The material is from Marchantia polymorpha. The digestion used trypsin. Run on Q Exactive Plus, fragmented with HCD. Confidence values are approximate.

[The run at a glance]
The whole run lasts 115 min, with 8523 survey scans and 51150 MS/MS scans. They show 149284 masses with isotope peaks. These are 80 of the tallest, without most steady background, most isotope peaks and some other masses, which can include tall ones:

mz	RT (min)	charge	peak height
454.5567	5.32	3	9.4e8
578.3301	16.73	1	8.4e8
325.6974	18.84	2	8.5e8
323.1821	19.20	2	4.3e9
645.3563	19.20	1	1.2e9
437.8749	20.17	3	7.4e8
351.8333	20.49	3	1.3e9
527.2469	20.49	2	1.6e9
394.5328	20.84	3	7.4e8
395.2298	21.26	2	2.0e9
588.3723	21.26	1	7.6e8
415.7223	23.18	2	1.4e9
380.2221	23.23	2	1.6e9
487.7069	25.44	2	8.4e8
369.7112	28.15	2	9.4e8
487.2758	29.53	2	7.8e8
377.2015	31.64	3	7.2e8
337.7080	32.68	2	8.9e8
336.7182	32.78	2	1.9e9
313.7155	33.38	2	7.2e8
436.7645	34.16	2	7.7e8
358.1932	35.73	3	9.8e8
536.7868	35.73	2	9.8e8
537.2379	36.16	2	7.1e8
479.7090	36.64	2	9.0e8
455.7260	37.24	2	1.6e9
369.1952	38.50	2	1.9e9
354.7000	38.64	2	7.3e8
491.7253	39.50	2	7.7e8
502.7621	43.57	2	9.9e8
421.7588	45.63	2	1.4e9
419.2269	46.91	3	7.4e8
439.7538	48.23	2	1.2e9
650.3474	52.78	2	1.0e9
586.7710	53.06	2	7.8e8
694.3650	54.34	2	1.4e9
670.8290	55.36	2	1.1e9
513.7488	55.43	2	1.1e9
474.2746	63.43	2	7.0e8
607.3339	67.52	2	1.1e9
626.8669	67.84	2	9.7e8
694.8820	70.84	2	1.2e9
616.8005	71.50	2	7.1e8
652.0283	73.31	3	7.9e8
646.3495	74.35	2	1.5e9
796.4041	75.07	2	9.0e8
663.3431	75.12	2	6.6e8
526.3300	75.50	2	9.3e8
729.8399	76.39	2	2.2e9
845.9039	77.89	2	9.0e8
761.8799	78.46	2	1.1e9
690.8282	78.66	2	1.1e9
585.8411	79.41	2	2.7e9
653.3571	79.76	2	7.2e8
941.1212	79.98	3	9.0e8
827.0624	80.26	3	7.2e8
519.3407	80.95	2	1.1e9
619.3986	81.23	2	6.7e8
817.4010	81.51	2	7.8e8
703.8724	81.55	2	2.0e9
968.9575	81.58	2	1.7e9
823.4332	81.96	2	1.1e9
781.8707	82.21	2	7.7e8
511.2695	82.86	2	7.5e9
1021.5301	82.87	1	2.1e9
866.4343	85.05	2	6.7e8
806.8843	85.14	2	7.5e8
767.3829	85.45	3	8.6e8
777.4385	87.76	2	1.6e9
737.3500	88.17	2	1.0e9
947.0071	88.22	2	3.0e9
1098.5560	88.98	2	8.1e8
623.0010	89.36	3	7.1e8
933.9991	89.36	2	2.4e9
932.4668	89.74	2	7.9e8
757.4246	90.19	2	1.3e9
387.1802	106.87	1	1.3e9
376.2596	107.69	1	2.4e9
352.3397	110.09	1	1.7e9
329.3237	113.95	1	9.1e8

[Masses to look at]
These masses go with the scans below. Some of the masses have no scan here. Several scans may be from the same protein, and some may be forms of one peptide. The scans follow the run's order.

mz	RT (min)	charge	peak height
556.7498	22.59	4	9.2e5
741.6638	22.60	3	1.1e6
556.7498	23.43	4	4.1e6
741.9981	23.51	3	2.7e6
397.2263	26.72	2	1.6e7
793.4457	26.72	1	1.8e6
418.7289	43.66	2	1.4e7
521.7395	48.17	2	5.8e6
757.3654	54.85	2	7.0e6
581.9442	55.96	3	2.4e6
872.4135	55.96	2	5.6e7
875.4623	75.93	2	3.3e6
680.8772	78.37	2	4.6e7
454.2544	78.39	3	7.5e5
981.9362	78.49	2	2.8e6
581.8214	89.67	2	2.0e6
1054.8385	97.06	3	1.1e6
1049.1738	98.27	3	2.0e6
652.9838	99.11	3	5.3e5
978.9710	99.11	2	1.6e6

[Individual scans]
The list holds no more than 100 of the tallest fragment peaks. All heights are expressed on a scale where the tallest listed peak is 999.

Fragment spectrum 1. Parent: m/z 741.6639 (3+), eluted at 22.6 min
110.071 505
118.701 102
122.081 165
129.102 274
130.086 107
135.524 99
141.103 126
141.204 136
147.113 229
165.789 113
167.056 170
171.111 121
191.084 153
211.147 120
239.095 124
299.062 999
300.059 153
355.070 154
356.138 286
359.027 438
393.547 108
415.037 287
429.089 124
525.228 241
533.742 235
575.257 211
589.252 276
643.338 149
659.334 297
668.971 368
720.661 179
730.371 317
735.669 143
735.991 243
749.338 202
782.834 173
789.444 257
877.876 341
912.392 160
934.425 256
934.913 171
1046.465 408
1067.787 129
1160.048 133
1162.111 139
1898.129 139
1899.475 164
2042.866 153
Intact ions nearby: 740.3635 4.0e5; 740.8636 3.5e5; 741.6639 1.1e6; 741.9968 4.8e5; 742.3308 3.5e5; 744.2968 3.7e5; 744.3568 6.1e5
Assignments: imm. H = 110.07; y1-H2O = 129.10; y1-NH3 = 130.09; y1 = 147.11; a2 = 191.08; b3 = 356.14; b10²⁺ = 525.23; b11²⁺ = 589.25; y7 = 659.33; y20³⁺ = 668.97; y8 = 730.37; parent-H2O³⁺ = 735.67; parent-NH3³⁺ = 735.99; y15²⁺ = 749.34; b15²⁺ = 782.83; y18²⁺ = 877.88; b9 = 912.39; y19²⁺ = 934.43; y11 = 1046.47
Peptide: M[Oxidation]AHIAAN[Deamidated]GEHQSNDAPESAGAK - likely; or MAH[Oxidation]IAAN[Deamidated]GEHQSNDAPESAGAK - unlikely
Source protein: Uncharacterized protein (Mp_3g21250, A0AAF6B364)

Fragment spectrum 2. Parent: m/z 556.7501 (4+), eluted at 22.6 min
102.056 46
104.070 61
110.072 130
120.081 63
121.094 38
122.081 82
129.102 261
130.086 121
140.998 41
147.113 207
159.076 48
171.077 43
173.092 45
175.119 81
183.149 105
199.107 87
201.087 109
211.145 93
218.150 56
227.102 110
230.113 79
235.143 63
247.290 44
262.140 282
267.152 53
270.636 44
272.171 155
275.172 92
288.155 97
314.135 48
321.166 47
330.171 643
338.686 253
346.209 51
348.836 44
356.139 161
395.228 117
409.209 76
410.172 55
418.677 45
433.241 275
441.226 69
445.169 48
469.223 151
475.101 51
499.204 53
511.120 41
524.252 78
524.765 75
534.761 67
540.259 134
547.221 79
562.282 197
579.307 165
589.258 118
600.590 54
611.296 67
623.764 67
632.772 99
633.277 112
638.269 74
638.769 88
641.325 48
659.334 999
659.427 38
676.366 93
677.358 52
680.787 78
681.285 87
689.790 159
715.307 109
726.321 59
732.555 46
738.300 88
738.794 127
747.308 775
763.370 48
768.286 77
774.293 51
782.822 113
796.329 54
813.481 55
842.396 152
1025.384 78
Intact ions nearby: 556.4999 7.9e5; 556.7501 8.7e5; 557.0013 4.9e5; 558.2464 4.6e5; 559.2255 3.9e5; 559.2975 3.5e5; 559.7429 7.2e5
Assignments: imm. E = 102.06; imm. H = 110.07; y1-H2O = 129.10; y1-NH3 = 130.09; y1 = 147.11; SA internal = 159.08; PE-CO internal = 199.11; y2 = 218.15; PE internal = 227.10; b5²⁺ = 270.64; y3 = 275.17; PES internal = 314.14; y7-H2O²⁺ = 321.17; y7²⁺ = 330.17; y4 = 346.21; b3 = 356.14; y5 = 433.24; a4 = 441.23; QSND internal = 445.17; b4 = 469.22; b5 = 540.26; y6 = 562.28; b11²⁺ = 589.26; b6 = 611.30; b12-H2O²⁺ = 623.76; b12²⁺ = 632.77; b12²⁺ iso1 = 633.28; y7-H2O = 641.33; y7 = 659.33; b13-H2O²⁺ = 680.79; b13-NH3²⁺ = 681.29; b13²⁺ = 689.79; b7 = 726.32; b14-H2O²⁺ = 738.30; b14-NH3²⁺ = 738.79; b14²⁺ = 747.31; b15²⁺ = 782.82
Peptide: M[Oxidation]AHIAAN[Deamidated]GEHQSNDAPESAGAK at M+1 - probable
Source protein: Uncharacterized protein (Mp_3g21250, A0AAF6B364)

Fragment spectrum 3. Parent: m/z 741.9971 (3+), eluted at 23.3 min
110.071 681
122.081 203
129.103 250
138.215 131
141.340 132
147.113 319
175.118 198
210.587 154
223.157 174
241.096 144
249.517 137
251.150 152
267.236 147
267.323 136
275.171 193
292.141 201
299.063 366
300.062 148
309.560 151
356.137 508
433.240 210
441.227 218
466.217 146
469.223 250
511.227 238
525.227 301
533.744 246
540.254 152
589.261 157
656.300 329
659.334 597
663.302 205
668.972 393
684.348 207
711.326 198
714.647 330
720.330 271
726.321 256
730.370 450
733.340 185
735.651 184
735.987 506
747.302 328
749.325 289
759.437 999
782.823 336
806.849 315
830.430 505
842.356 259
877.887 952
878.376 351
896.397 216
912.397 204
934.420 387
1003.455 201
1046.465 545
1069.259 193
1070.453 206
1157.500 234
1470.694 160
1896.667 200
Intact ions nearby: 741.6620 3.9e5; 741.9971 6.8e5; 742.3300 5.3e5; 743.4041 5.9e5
Assignments: imm. H = 110.07; y1-H2O = 129.10; y1 = 147.11; HI internal = 251.15; y3 = 275.17; b3-CH4SO = 292.14; b3 = 356.14; y5 = 433.24; a4 = 441.23; b4 = 469.22; b10²⁺ = 525.23; b5 = 540.25; b11²⁺ = 589.26; y13²⁺ = 656.30; y7 = 659.33; y20³⁺ = 668.97; parent-CH4SO³⁺ = 720.33; b7 = 726.32; y8 = 730.37; parent-H2O³⁺ = 735.65; parent-NH3³⁺ = 735.99; b14²⁺ = 747.30; y15²⁺ = 749.33; b15²⁺ = 782.82; y16²⁺ = 806.85; y17²⁺ = 842.36; y18²⁺ = 877.89; b9 = 912.40; y19²⁺ = 934.42; y11 = 1046.47; y12-NH3 = 1157.50
Peptide: M[Oxidation]AHIAAN[Deamidated]GEHQSNDAPESAGAK at M+1 - probable
Source protein: Uncharacterized protein (Mp_3g21250, A0AAF6B364)

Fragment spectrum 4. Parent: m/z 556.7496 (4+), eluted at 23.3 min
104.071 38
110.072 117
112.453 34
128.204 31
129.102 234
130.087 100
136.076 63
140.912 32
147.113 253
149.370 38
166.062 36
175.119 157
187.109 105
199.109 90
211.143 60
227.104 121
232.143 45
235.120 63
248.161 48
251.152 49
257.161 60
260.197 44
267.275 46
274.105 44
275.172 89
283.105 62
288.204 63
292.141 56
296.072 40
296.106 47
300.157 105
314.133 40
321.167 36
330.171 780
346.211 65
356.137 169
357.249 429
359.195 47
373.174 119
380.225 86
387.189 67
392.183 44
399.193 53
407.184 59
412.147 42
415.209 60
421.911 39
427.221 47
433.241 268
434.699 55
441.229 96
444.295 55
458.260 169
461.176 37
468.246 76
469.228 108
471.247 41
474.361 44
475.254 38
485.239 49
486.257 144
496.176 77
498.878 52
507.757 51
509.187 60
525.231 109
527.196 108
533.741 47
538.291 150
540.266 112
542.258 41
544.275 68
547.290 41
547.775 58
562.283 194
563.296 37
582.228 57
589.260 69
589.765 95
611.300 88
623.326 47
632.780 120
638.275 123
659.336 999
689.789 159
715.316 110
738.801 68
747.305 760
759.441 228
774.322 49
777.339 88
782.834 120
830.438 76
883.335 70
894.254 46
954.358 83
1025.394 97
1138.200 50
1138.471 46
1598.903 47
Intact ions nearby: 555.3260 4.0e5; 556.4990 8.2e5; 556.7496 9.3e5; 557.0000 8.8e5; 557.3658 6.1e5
Assignments: imm. H = 110.07; y1-H2O = 129.10; y1-NH3 = 130.09; y1 = 147.11; PE-CO internal = 199.11; PE internal = 227.10; HI internal = 251.15; y3-H2O = 257.16; y3 = 275.17; b3-CH4SO = 292.14; PES internal = 314.13; y7-H2O²⁺ = 321.17; y7²⁺ = 330.17; y4 = 346.21; b3 = 356.14; b8²⁺ = 392.18; y5 = 433.24; a4 = 441.23; b4 = 469.23; b10²⁺ = 525.23; b5 = 540.27; y6-H2O = 544.28; y6 = 562.28; b11²⁺ = 589.26; b11²⁺ iso1 = 589.77; b6 = 611.30; b12²⁺ = 632.78; y7 = 659.34; b13²⁺ = 689.79; b14-NH3²⁺ = 738.80; b14²⁺ = 747.31; b15-NH3²⁺ = 774.32; b15²⁺ = 782.83
Peptide: M[Oxidation]AHIAAN[Deamidated]GEHQSNDAPESAGAK at M+1 - probable
Source protein: Uncharacterized protein (Mp_3g21250, A0AAF6B364)

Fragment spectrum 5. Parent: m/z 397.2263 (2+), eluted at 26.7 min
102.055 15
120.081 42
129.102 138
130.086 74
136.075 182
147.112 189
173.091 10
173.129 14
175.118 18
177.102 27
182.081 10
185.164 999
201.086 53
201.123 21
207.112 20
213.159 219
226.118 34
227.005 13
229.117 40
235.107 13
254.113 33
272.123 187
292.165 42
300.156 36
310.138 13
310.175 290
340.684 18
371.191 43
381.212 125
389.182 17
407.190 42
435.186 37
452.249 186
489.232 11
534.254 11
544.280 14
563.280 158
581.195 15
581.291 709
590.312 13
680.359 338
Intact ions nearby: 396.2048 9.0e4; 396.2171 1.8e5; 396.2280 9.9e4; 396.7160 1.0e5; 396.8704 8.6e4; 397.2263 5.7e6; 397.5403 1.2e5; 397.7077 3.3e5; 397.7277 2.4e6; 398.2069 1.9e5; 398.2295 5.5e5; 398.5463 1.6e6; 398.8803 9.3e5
Assignments: imm. E = 102.06; y1-H2O = 129.10; y1-NH3 = 130.09; imm. Y = 136.08; y1 = 147.11; EA-CO internal = 173.09; a2 = 185.16; EA internal = 201.09; VE-CO internal = 201.12; AY-CO internal = 207.11; b2 = 213.16; VE internal = 229.12; AY internal = 235.11; EAA-H2O internal = 254.11; EAA internal = 272.12; y2-H2O = 292.17; VEA internal = 300.16; y2 = 310.18; y6²⁺ = 340.68; VEAA internal = 371.19; y3 = 381.21; EAAY internal = 435.19; y4 = 452.25; y5-H2O = 563.28; y5 = 581.29; y6 = 680.36
Peptide: LVEAAYK - confident
Source protein: Uncharacterized protein (Mp_3g21250, A0AAF6B364)

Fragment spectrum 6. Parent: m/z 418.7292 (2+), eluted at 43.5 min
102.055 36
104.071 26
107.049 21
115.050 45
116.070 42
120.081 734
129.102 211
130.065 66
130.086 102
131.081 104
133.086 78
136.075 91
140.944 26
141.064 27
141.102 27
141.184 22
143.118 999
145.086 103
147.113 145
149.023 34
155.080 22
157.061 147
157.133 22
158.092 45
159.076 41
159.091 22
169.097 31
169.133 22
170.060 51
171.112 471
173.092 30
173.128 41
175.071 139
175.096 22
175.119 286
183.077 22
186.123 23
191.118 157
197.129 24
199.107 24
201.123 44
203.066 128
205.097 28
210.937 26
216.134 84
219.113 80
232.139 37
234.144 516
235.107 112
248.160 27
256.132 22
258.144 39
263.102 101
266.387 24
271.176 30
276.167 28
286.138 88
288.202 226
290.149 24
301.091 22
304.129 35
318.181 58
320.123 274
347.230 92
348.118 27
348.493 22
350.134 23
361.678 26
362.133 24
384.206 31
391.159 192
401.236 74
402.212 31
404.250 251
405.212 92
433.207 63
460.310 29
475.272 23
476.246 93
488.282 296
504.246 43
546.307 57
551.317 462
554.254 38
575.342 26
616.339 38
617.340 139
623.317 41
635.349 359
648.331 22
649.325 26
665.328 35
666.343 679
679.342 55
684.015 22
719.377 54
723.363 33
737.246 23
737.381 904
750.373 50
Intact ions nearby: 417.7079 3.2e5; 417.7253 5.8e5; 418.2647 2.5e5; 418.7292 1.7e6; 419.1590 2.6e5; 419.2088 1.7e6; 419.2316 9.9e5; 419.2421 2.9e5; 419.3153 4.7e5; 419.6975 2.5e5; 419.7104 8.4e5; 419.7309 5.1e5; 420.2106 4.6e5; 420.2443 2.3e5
Assignments: imm. F = 120.08; y1-H2O = 129.10; y1-NH3 = 130.09; a2 = 143.12; y1 = 147.11; b2 = 171.11; LS-CO internal = 173.13; LS internal = 201.12; FG internal = 205.10; y2-H2O = 216.13; y2 = 234.14; DF-CO internal = 235.11; a3 = 258.14; DF internal = 263.10; b3 = 286.14; FGL internal = 318.18; DFG internal = 320.12; y3 = 347.23; ADFG internal = 391.16; y4 = 404.25; a4 = 405.21; b4 = 433.21; y5 = 551.32; y6-H2O = 648.33; y6 = 666.34; y7-H2O = 719.38; y7 = 737.38
Peptide: VADFGLSK - possible; or VADFGISK - possible
Source protein: Protein kinase domain-containing protein (AXG93_406s1640, A0A176VEG7)

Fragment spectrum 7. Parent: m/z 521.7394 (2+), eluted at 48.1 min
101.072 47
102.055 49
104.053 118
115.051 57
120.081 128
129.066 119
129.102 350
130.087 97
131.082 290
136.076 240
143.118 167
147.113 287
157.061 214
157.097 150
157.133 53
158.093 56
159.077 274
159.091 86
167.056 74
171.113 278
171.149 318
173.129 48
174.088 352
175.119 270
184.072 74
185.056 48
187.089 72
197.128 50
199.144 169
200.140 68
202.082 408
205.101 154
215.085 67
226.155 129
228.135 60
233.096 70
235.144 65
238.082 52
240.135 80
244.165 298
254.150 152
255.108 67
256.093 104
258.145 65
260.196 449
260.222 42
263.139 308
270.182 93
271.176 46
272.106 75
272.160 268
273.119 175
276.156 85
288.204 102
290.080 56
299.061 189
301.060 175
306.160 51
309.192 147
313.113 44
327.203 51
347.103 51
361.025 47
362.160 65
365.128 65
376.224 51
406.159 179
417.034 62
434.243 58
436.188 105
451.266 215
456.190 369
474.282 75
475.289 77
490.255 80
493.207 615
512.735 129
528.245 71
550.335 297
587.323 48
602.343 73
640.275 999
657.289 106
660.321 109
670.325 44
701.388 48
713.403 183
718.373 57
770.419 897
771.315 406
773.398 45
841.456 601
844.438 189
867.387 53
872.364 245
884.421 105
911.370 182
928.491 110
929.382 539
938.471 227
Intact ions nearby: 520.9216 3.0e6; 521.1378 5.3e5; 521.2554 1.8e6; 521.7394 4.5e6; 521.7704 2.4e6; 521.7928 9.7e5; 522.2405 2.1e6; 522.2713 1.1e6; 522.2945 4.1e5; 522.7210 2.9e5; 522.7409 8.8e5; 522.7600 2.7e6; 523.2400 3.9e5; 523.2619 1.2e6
Assignments: imm. E = 102.06; imm. M = 104.05; imm. F = 120.08; y1-H2O = 129.10; y1-NH3 = 130.09; a2 = 143.12; y1 = 147.11; b2 = 171.11; a3 = 244.17; b3-H2O = 254.15; y2-H2O = 258.15; b3 = 272.16; y2 = 276.16; GC[Carbamidomethyl]E internal = 347.10; FGC[Carbamidomethyl] internal = 365.13; y3 = 436.19; y8-H2O²⁺ = 456.19; y4 = 493.21; parent-H2O²⁺ = 512.74; y5 = 640.28; y6 = 771.32; y7 = 872.36; y8-H2O = 911.37; y8 = 929.38
Peptide: LGTMFGC[Carbamidomethyl]EK - confident
Source protein: Uncharacterized protein (Mp_3g21250, A0AAF6B364)
Further peaks fit a co-eluting peptide: VVAISVDDPK, 2+, precursor 521.79. Ions: b2 = 199.14; b3 = 270.18; y6 = 660.32; y7 = 773.40; y8 = 844.44

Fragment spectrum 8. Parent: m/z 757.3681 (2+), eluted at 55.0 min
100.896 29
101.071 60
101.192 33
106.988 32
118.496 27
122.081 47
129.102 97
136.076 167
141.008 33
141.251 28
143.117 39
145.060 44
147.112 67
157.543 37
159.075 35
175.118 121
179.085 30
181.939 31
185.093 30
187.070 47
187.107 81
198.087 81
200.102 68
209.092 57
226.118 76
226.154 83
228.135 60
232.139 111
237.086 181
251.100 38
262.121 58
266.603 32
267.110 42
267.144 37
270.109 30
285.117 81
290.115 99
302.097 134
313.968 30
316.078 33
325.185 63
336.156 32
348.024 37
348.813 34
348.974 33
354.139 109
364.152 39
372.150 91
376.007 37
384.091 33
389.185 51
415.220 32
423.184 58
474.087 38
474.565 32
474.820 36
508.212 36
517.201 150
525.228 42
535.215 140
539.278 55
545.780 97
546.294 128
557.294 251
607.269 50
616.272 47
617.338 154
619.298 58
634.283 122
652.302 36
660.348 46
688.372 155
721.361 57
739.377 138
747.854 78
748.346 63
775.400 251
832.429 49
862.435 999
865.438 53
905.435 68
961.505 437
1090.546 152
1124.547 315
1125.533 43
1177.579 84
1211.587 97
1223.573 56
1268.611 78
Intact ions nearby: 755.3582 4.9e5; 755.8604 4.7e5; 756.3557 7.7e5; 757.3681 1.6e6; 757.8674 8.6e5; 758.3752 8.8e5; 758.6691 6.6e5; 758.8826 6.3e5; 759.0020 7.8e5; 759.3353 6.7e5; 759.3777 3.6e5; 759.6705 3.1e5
Assignments: imm. Y = 136.08; b2 = 145.06; GT internal = 159.08; y1 = 175.12; VS internal = 187.11; NL internal = 228.14; y2 = 232.14; SY internal = 251.10; b4-H2O = 285.12; b5-H2O = 372.15; b6-H2O = 535.22; y5 = 546.29; y6 = 617.34; b7-H2O = 634.28; b7 = 652.30; y7 = 688.37; parent-H2O²⁺ = 748.35; y8 = 775.40; y9 = 862.44; y10 = 961.51; y12 = 1211.59; y13 = 1268.61
Peptide: SGTGSYVSSAASNLGR - confident
Source protein: Protein kinase domain-containing protein (AXG93_406s1640, A0A176VEG7)

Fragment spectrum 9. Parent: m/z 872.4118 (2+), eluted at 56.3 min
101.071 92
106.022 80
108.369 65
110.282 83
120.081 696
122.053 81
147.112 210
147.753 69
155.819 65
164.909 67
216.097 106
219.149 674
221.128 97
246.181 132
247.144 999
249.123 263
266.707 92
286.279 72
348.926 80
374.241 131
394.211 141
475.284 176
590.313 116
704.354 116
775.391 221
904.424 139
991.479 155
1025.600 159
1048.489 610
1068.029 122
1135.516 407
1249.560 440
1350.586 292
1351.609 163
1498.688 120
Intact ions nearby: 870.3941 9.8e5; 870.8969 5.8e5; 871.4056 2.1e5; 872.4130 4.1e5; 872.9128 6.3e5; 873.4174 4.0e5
Assignments: imm. Q = 101.07; imm. F = 120.08; y1 = 147.11; TN internal = 216.10; a2 = 219.15; FT-CO internal = 221.13; y2 = 246.18; b2 = 247.14; FT internal = 249.12; y3 = 374.24; b3 = 394.21; y4 = 475.28; y5 = 590.31; y6 = 704.35; y7 = 775.39; y8 = 904.42; y9 = 991.48; y10 = 1048.49; y11 = 1135.52; y12 = 1249.56
Peptide: VFFTNSGSEANDTQVK - confident
Source protein: Uncharacterized protein (Mp_3g21250, A0AAF6B364)

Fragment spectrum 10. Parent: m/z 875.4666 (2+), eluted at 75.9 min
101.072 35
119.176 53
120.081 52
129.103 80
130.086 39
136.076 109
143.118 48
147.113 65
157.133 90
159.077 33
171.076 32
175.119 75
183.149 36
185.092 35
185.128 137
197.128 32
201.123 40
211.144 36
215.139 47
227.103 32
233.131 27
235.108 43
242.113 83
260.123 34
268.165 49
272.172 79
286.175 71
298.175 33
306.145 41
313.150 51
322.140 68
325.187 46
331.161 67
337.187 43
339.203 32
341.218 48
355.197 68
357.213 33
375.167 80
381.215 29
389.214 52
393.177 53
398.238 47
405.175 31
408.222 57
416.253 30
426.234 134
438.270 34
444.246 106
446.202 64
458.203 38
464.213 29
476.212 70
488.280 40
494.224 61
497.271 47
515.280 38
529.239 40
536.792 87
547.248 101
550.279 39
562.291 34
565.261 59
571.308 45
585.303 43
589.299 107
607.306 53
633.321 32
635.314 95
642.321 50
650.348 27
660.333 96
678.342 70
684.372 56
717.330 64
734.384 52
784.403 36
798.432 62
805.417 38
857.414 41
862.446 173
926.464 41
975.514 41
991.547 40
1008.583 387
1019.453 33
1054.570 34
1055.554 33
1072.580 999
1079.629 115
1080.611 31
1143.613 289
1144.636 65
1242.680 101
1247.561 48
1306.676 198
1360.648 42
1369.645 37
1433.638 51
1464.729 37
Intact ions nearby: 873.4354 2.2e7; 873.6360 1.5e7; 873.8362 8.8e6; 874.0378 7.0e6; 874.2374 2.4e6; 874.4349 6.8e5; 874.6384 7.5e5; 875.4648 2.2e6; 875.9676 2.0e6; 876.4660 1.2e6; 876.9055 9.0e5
Assignments: imm. Q = 101.07; y1-H2O = 129.10; y1-NH3 = 130.09; imm. Y = 136.08; y1 = 147.11; a2 = 157.13; SA internal = 159.08; PL-CO internal = 183.15; b2 = 185.13; LT-H2O internal = 197.13; PL internal = 211.14; LT internal = 215.14; AY internal = 235.11; TSA-H2O internal = 242.11; TSA internal = 260.12; b3-H2O = 268.17; b3 = 286.18; AYA internal = 306.15; SAY internal = 322.14; APLG internal = 339.20; LGAV internal = 341.22; b4-H2O = 355.20; GAVM[Oxidation] internal = 375.17; y3 = 389.21; SAYA internal = 393.18; b5-H2O = 426.23; PLGAV internal = 438.27; b5 = 444.25; y4 = 488.28; y10²⁺ = 536.79; PLGAVM[Oxidation] internal = 585.30; b6-H2O = 589.30; b6 = 607.31; y5 = 635.31; a7 = 650.35; b7-H2O = 660.33; b7 = 678.34; y6 = 734.38; y7 = 805.42; y8 = 862.45; y9 = 975.51; y10-CH4SO = 1008.58; y10-NH3 = 1055.55; y10 = 1072.58; y11 = 1143.61; y12-CH4SO = 1242.68; y12 = 1306.68; y14 = 1464.73
Peptide: ALTSAYAPLGAVM[Oxidation]VNQK - confident
Source protein: Uncharacterized protein (Mp_3g21250, A0AAF6B364)

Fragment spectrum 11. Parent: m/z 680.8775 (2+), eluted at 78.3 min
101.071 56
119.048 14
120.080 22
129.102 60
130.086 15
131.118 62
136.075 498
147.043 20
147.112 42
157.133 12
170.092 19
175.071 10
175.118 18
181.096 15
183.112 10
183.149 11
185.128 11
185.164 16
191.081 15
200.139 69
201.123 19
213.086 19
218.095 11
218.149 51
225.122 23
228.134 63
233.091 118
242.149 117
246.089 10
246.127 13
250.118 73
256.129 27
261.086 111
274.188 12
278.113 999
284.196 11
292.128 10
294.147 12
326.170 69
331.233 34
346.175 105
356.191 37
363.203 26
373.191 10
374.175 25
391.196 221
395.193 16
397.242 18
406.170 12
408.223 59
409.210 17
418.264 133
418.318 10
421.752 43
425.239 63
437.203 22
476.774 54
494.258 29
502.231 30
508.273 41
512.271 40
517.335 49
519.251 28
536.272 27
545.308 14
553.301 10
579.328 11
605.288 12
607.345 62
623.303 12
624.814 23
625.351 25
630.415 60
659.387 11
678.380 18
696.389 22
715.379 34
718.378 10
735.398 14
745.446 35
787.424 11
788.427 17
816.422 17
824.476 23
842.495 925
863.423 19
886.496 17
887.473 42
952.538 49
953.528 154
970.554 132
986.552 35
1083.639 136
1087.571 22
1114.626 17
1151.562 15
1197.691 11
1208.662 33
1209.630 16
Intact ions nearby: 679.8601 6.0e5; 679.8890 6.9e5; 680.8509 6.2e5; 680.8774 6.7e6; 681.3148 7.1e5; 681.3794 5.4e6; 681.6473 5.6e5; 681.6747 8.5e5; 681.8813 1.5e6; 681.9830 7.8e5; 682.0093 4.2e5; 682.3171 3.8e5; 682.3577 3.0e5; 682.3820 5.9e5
Assignments: imm. Q = 101.07; y1-H2O = 129.10; y1-NH3 = 130.09; imm. Y = 136.08; y1 = 147.11; IA-CO internal = 157.13; IA internal = 185.13; y2-H2O = 200.14; y2-NH3 = 201.12; PD internal = 213.09; y2 = 218.15; NI internal = 228.13; IQ internal = 242.15; a2 = 250.12; b2-NH3 = 261.09; b2 = 278.11; PDL internal = 326.17; y3 = 331.23; NIQ internal = 356.19; a3 = 363.20; b3 = 391.20; y4 = 418.26; y8²⁺ = 421.75; PDLV internal = 425.24; y9-H2O²⁺ = 476.77; b4-NH3 = 502.23; PDLVS internal = 512.27; y5 = 517.34; b4 = 519.25; PDLVSI internal = 625.35; y6 = 630.42; y7 = 745.45; y8 = 842.50; y9-H2O = 952.54; y9-NH3 = 953.53; y9 = 970.55; y10 = 1083.64; y11 = 1197.69
Peptide: YNIQPDLVSIAK - confident
Source protein: Uncharacterized protein (Mp_3g21250, A0AAF6B364)

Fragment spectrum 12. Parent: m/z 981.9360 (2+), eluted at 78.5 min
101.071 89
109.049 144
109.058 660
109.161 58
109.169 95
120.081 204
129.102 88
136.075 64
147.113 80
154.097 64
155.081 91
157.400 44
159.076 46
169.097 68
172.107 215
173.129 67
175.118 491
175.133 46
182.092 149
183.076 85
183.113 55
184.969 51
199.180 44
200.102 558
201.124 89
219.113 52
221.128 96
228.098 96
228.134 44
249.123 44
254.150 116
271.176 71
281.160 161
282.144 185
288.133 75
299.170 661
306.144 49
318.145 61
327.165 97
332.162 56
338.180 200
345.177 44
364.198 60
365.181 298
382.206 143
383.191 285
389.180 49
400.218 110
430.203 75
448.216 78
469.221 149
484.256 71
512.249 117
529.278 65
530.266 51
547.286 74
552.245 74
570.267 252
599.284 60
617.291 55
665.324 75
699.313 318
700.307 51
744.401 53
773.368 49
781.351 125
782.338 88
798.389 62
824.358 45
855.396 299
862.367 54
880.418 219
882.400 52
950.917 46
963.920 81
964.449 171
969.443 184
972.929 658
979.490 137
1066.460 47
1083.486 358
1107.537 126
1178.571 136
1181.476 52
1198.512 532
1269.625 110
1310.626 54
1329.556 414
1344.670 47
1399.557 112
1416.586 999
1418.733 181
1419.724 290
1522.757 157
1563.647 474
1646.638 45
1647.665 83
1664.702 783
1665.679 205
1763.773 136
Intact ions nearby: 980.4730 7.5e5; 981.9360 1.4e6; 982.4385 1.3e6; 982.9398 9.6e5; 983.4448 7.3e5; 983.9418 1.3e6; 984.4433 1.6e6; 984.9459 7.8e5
Assignments: a1 = 101.07; imm. F = 120.08; imm. Y = 136.08; a2 = 172.11; VT-CO internal = 173.13; y1 = 175.12; b2-H2O = 182.09; b2-NH3 = 183.08; VT-H2O internal = 183.11; b2 = 200.10; VT internal = 201.12; TF-CO internal = 221.13; TF internal = 249.12; a3 = 271.18; b3-H2O = 281.16; b3-NH3 = 282.14; b3 = 299.17; y2 = 338.18; b4-H2O = 382.21; b4-NH3 = 383.19; b4 = 400.22; y3 = 469.22; b5-H2O = 529.28; b5 = 547.29; y4 = 570.27; b6-NH3 = 617.29; y5 = 699.31; y6-NH3 = 781.35; y7 = 855.40; b8-H2O = 862.37; y8 = 969.44; parent-H2O²⁺ = 972.93; y9-NH3 = 1066.46; y9 = 1083.49; y10-NH3 = 1181.48; y10 = 1198.51; y11 = 1329.56; y12-NH3 = 1399.56; y12 = 1416.59; y13 = 1563.65; y14-NH3 = 1647.67; y14 = 1664.70; y15 = 1763.77
Peptide: QAVTFSMDNNGVETMYR - confident
Source protein: Protein kinase domain-containing protein (AXG93_406s1640, A0A176VEG7)

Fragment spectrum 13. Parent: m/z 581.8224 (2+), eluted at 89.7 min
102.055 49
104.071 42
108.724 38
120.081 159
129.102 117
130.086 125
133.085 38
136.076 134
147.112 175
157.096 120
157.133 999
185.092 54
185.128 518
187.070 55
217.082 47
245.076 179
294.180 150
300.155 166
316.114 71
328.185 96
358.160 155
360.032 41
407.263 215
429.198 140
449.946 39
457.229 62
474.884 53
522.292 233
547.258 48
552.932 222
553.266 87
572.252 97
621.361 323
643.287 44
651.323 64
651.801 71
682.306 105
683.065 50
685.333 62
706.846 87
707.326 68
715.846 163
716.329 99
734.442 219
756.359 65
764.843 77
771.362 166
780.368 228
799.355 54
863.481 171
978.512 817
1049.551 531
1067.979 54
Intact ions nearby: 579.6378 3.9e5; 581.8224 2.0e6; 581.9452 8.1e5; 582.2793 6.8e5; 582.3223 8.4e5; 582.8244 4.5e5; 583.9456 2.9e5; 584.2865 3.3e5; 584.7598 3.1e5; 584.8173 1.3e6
Assignments: imm. E = 102.06; imm. F = 120.08; y1-H2O = 129.10; y1-NH3 = 130.09; y1 = 147.11; a2 = 157.13; b2 = 185.13; AD internal = 187.07; DE-CO internal = 217.08; DE internal = 245.08; y2 = 294.18; b3 = 300.16; ADE internal = 316.11; LVD internal = 328.19; DEL internal = 358.16; y3 = 407.26; b4 = 429.20; DELV internal = 457.23; y4 = 522.29; y5 = 621.36; y6 = 734.44; y7 = 863.48; y8 = 978.51; y9 = 1049.55
Peptide: LADELVDLFK - confident
Source protein: Uncharacterized protein (Mp_3g21250, A0AAF6B364)

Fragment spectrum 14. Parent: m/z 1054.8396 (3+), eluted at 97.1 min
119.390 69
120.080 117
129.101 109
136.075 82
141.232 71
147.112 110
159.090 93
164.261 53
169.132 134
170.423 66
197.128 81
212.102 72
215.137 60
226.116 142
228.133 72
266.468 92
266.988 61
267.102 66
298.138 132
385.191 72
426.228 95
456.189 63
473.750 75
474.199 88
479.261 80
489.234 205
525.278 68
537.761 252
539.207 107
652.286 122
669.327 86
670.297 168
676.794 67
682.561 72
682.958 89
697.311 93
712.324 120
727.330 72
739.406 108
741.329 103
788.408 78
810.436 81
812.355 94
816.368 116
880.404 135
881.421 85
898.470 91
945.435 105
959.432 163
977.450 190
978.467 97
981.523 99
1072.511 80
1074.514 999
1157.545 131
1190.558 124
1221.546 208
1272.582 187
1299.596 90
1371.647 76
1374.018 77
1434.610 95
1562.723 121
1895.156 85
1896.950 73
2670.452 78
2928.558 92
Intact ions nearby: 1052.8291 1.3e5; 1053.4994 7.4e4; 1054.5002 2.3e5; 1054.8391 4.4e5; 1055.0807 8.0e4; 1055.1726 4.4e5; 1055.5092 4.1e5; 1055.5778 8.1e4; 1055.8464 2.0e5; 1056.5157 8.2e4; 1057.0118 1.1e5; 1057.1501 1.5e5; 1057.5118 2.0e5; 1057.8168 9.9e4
Assignments: imm. F = 120.08; y1-H2O = 129.10; imm. Y = 136.08; y1 = 147.11; imm. W = 159.09; PV-CO internal = 169.13; PV internal = 197.13; PN internal = 212.10; TI internal = 215.14; AEP internal = 298.14; PNTI internal = 426.23; y8²⁺ = 489.23; y9²⁺ = 537.76; b5-H2O = 539.21; b6-H2O = 652.29; b6 = 670.30; y5 = 712.32; b7 = 741.33; b8 = 812.36; y7 = 880.40; y18²⁺ = 945.44; b9 = 959.43; y8 = 977.45; b10 = 1072.51; y9 = 1074.51; y10-CH4SO = 1157.55; y10 = 1221.55; b12 = 1272.58; y15 = 1562.72
Peptide: EDPNTIAAFIAEPVMGAGGVM[Oxidation]PPPATYWDK at M+1 - probable
Source protein: Uncharacterized protein (Mp_3g21250, A0AAF6B364)

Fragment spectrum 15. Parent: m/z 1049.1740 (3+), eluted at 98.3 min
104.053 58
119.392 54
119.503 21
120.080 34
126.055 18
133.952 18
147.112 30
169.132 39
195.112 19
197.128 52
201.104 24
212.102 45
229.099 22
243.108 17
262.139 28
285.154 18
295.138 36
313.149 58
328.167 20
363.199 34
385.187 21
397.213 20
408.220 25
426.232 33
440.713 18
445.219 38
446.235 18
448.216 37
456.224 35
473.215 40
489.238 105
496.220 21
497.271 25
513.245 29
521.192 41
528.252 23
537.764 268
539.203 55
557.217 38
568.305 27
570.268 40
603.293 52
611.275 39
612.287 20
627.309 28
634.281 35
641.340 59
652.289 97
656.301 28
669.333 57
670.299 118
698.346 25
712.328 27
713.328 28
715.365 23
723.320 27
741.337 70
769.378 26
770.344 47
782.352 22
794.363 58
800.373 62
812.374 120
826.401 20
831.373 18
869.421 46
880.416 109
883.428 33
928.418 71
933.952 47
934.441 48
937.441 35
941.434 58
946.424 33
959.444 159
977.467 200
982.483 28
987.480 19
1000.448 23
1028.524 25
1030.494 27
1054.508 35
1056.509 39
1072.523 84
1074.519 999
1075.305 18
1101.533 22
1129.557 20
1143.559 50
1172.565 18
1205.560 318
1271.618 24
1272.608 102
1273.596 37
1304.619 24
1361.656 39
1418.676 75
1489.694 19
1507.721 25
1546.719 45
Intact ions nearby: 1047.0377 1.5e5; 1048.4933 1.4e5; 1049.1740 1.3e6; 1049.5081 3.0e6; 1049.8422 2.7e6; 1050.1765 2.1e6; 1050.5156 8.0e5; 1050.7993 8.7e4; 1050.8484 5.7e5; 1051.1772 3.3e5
Assignments: imm. M = 104.05; imm. F = 120.08; y1 = 147.11; PV-CO internal = 169.13; PP internal = 195.11; PV internal = 197.13; MP-CO internal = 201.10; PN internal = 212.10; MP internal = 229.10; GAGG internal = 243.11; y2 = 262.14; AGGV internal = 285.15; PNT-H2O internal = 295.14; PNT internal = 313.15; PVM internal = 328.17; PPPA internal = 363.20; PVMG internal = 385.19; PNTI internal = 426.23; y7²⁺ = 440.71; y3 = 448.22; PVMGA internal = 456.22; y8²⁺ = 489.24; PNTIA internal = 497.27; PVMGAG internal = 513.25; y9²⁺ = 537.76; b5-H2O = 539.20; b5 = 557.22; PNTIAA internal = 568.31; y4 = 611.28; PPPATY internal = 627.31; b6-H2O = 652.29; b6 = 670.30; y5 = 712.33; b7-H2O = 723.32; b7 = 741.34; b8-H2O = 794.36; b8 = 812.37; y7 = 880.42; y18²⁺ = 937.44; b9-H2O = 941.43; b9 = 959.44; y8 = 977.47; b10-H2O = 1054.51; y9-H2O = 1056.51; b10 = 1072.52; y9 = 1074.52; b11 = 1143.56; y10 = 1205.56; b12 = 1272.61; y11 = 1304.62; y12 = 1361.66; y13 = 1418.68; y14 = 1489.69; y15 = 1546.72
Peptide: EDPNTIAAFIAEPVMGAGGVMPPPATYWDK - confident
Source protein: Uncharacterized protein (Mp_3g21250, A0AAF6B364)

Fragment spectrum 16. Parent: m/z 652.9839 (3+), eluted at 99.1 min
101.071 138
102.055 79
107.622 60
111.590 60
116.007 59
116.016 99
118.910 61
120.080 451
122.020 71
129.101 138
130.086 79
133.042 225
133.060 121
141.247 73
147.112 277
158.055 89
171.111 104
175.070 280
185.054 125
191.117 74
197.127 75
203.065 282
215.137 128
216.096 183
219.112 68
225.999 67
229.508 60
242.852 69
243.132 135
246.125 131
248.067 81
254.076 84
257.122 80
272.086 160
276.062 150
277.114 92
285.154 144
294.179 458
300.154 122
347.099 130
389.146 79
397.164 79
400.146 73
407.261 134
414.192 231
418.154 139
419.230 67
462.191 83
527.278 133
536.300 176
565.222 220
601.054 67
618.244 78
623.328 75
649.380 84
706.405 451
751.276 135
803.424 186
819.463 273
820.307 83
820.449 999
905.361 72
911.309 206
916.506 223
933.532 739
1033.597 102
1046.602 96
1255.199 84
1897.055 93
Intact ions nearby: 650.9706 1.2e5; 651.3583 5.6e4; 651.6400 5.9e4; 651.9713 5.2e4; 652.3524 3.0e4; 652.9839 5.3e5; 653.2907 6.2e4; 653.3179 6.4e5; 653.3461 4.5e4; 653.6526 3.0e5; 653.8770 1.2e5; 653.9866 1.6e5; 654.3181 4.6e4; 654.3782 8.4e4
Assignments: imm. Q = 101.07; imm. E = 102.06; imm. F = 120.08; y1-H2O = 129.10; y1-NH3 = 130.09; imm. C(cam) = 133.04; y1 = 147.11; GL internal = 171.11; a2 = 175.07; b2-H2O = 185.05; FA-CO internal = 191.12; b2 = 203.07; LE-CO internal = 215.14; SQ internal = 216.10; FA internal = 219.11; LE internal = 243.13; DC[Carbamidomethyl]-CO internal = 248.07; b3-H2O = 272.09; DC[Carbamidomethyl] internal = 276.06; LNG internal = 285.15; y2 = 294.18; GLE internal = 300.15; ADC[Carbamidomethyl] internal = 347.10; DC[Carbamidomethyl]I internal = 389.15; b4-H2O = 400.15; y3 = 407.26; NGLE internal = 414.19; b4 = 418.15; QFAD internal = 462.19; y4 = 536.30; b5 = 565.22; b6-H2O = 618.24; y5 = 649.38; y6 = 706.41; b7 = 751.28; y7-NH3 = 803.42; y7 = 820.45; b8 = 911.31; y8-NH3 = 916.51; y8 = 933.53; y9 = 1046.60
Peptide: DSSQFADC[Carbamidomethyl]ILNGLEIFK - confident
Source protein: Protein kinase domain-containing protein (AXG93_406s1640, A0A176VEG7)

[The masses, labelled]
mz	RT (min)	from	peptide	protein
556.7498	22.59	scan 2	M[Oxidation]AHIAAN[Deamidated]GEHQSNDAPESAGAK at M+1	Uncharacterized protein (A0AAF6B364)
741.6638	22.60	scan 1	M[Oxidation]AHIAAN[Deamidated]GEHQSNDAPESAGAK (site uncertain)	Uncharacterized protein (A0AAF6B364)
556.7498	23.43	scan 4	M[Oxidation]AHIAAN[Deamidated]GEHQSNDAPESAGAK at M+1	Uncharacterized protein (A0AAF6B364)
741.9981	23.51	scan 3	M[Oxidation]AHIAAN[Deamidated]GEHQSNDAPESAGAK at M+1	Uncharacterized protein (A0AAF6B364)
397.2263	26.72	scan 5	LVEAAYK	Uncharacterized protein (A0AAF6B364)
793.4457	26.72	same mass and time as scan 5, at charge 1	LVEAAYK	Uncharacterized protein (A0AAF6B364)
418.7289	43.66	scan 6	VADFGLSK (I or L uncertain)	Protein kinase domain-containing protein (A0A176VEG7)
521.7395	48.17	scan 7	LGTMFGC[Carbamidomethyl]EK	Uncharacterized protein (A0AAF6B364)
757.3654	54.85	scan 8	SGTGSYVSSAASNLGR	Protein kinase domain-containing protein (A0A176VEG7)
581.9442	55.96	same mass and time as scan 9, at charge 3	VFFTNSGSEANDTQVK	Uncharacterized protein (A0AAF6B364)
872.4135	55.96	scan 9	VFFTNSGSEANDTQVK	Uncharacterized protein (A0AAF6B364)
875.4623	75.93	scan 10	ALTSAYAPLGAVM[Oxidation]VNQK	Uncharacterized protein (A0AAF6B364)
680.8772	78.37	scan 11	YNIQPDLVSIAK	Uncharacterized protein (A0AAF6B364)
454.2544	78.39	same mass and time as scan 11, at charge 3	YNIQPDLVSIAK	Uncharacterized protein (A0AAF6B364)
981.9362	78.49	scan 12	QAVTFSMDNNGVETMYR	Protein kinase domain-containing protein (A0A176VEG7)
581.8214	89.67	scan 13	LADELVDLFK	Uncharacterized protein (A0AAF6B364)
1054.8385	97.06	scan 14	EDPNTIAAFIAEPVMGAGGVM[Oxidation]PPPATYWDK at M+1	Uncharacterized protein (A0AAF6B364)
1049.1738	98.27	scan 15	EDPNTIAAFIAEPVMGAGGVMPPPATYWDK	Uncharacterized protein (A0AAF6B364)
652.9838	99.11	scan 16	DSSQFADC[Carbamidomethyl]ILNGLEIFK	Protein kinase domain-containing protein (A0A176VEG7)
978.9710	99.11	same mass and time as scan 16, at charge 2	DSSQFADC[Carbamidomethyl]ILNGLEIFK	Protein kinase domain-containing protein (A0A176VEG7)

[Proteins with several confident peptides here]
- Scans 1, 2, 3, 4, 5, 7, 9, 10, 11, 13, 14 and 15: 8 peptides of Uncharacterized protein (Mp_3g21250, A0AAF6B364). These scans cover residues 44-65, 137-143, 165-174, 181-196, 285-314 and 338-375 of its 531 residues.
- Scans 6, 8, 12 and 16: 4 peptides of Protein kinase domain-containing protein (AXG93_406s1640, A0A176VEG7). These scans cover residues 237-253, 414-430, 525-540 and 694-701 of its 958 residues.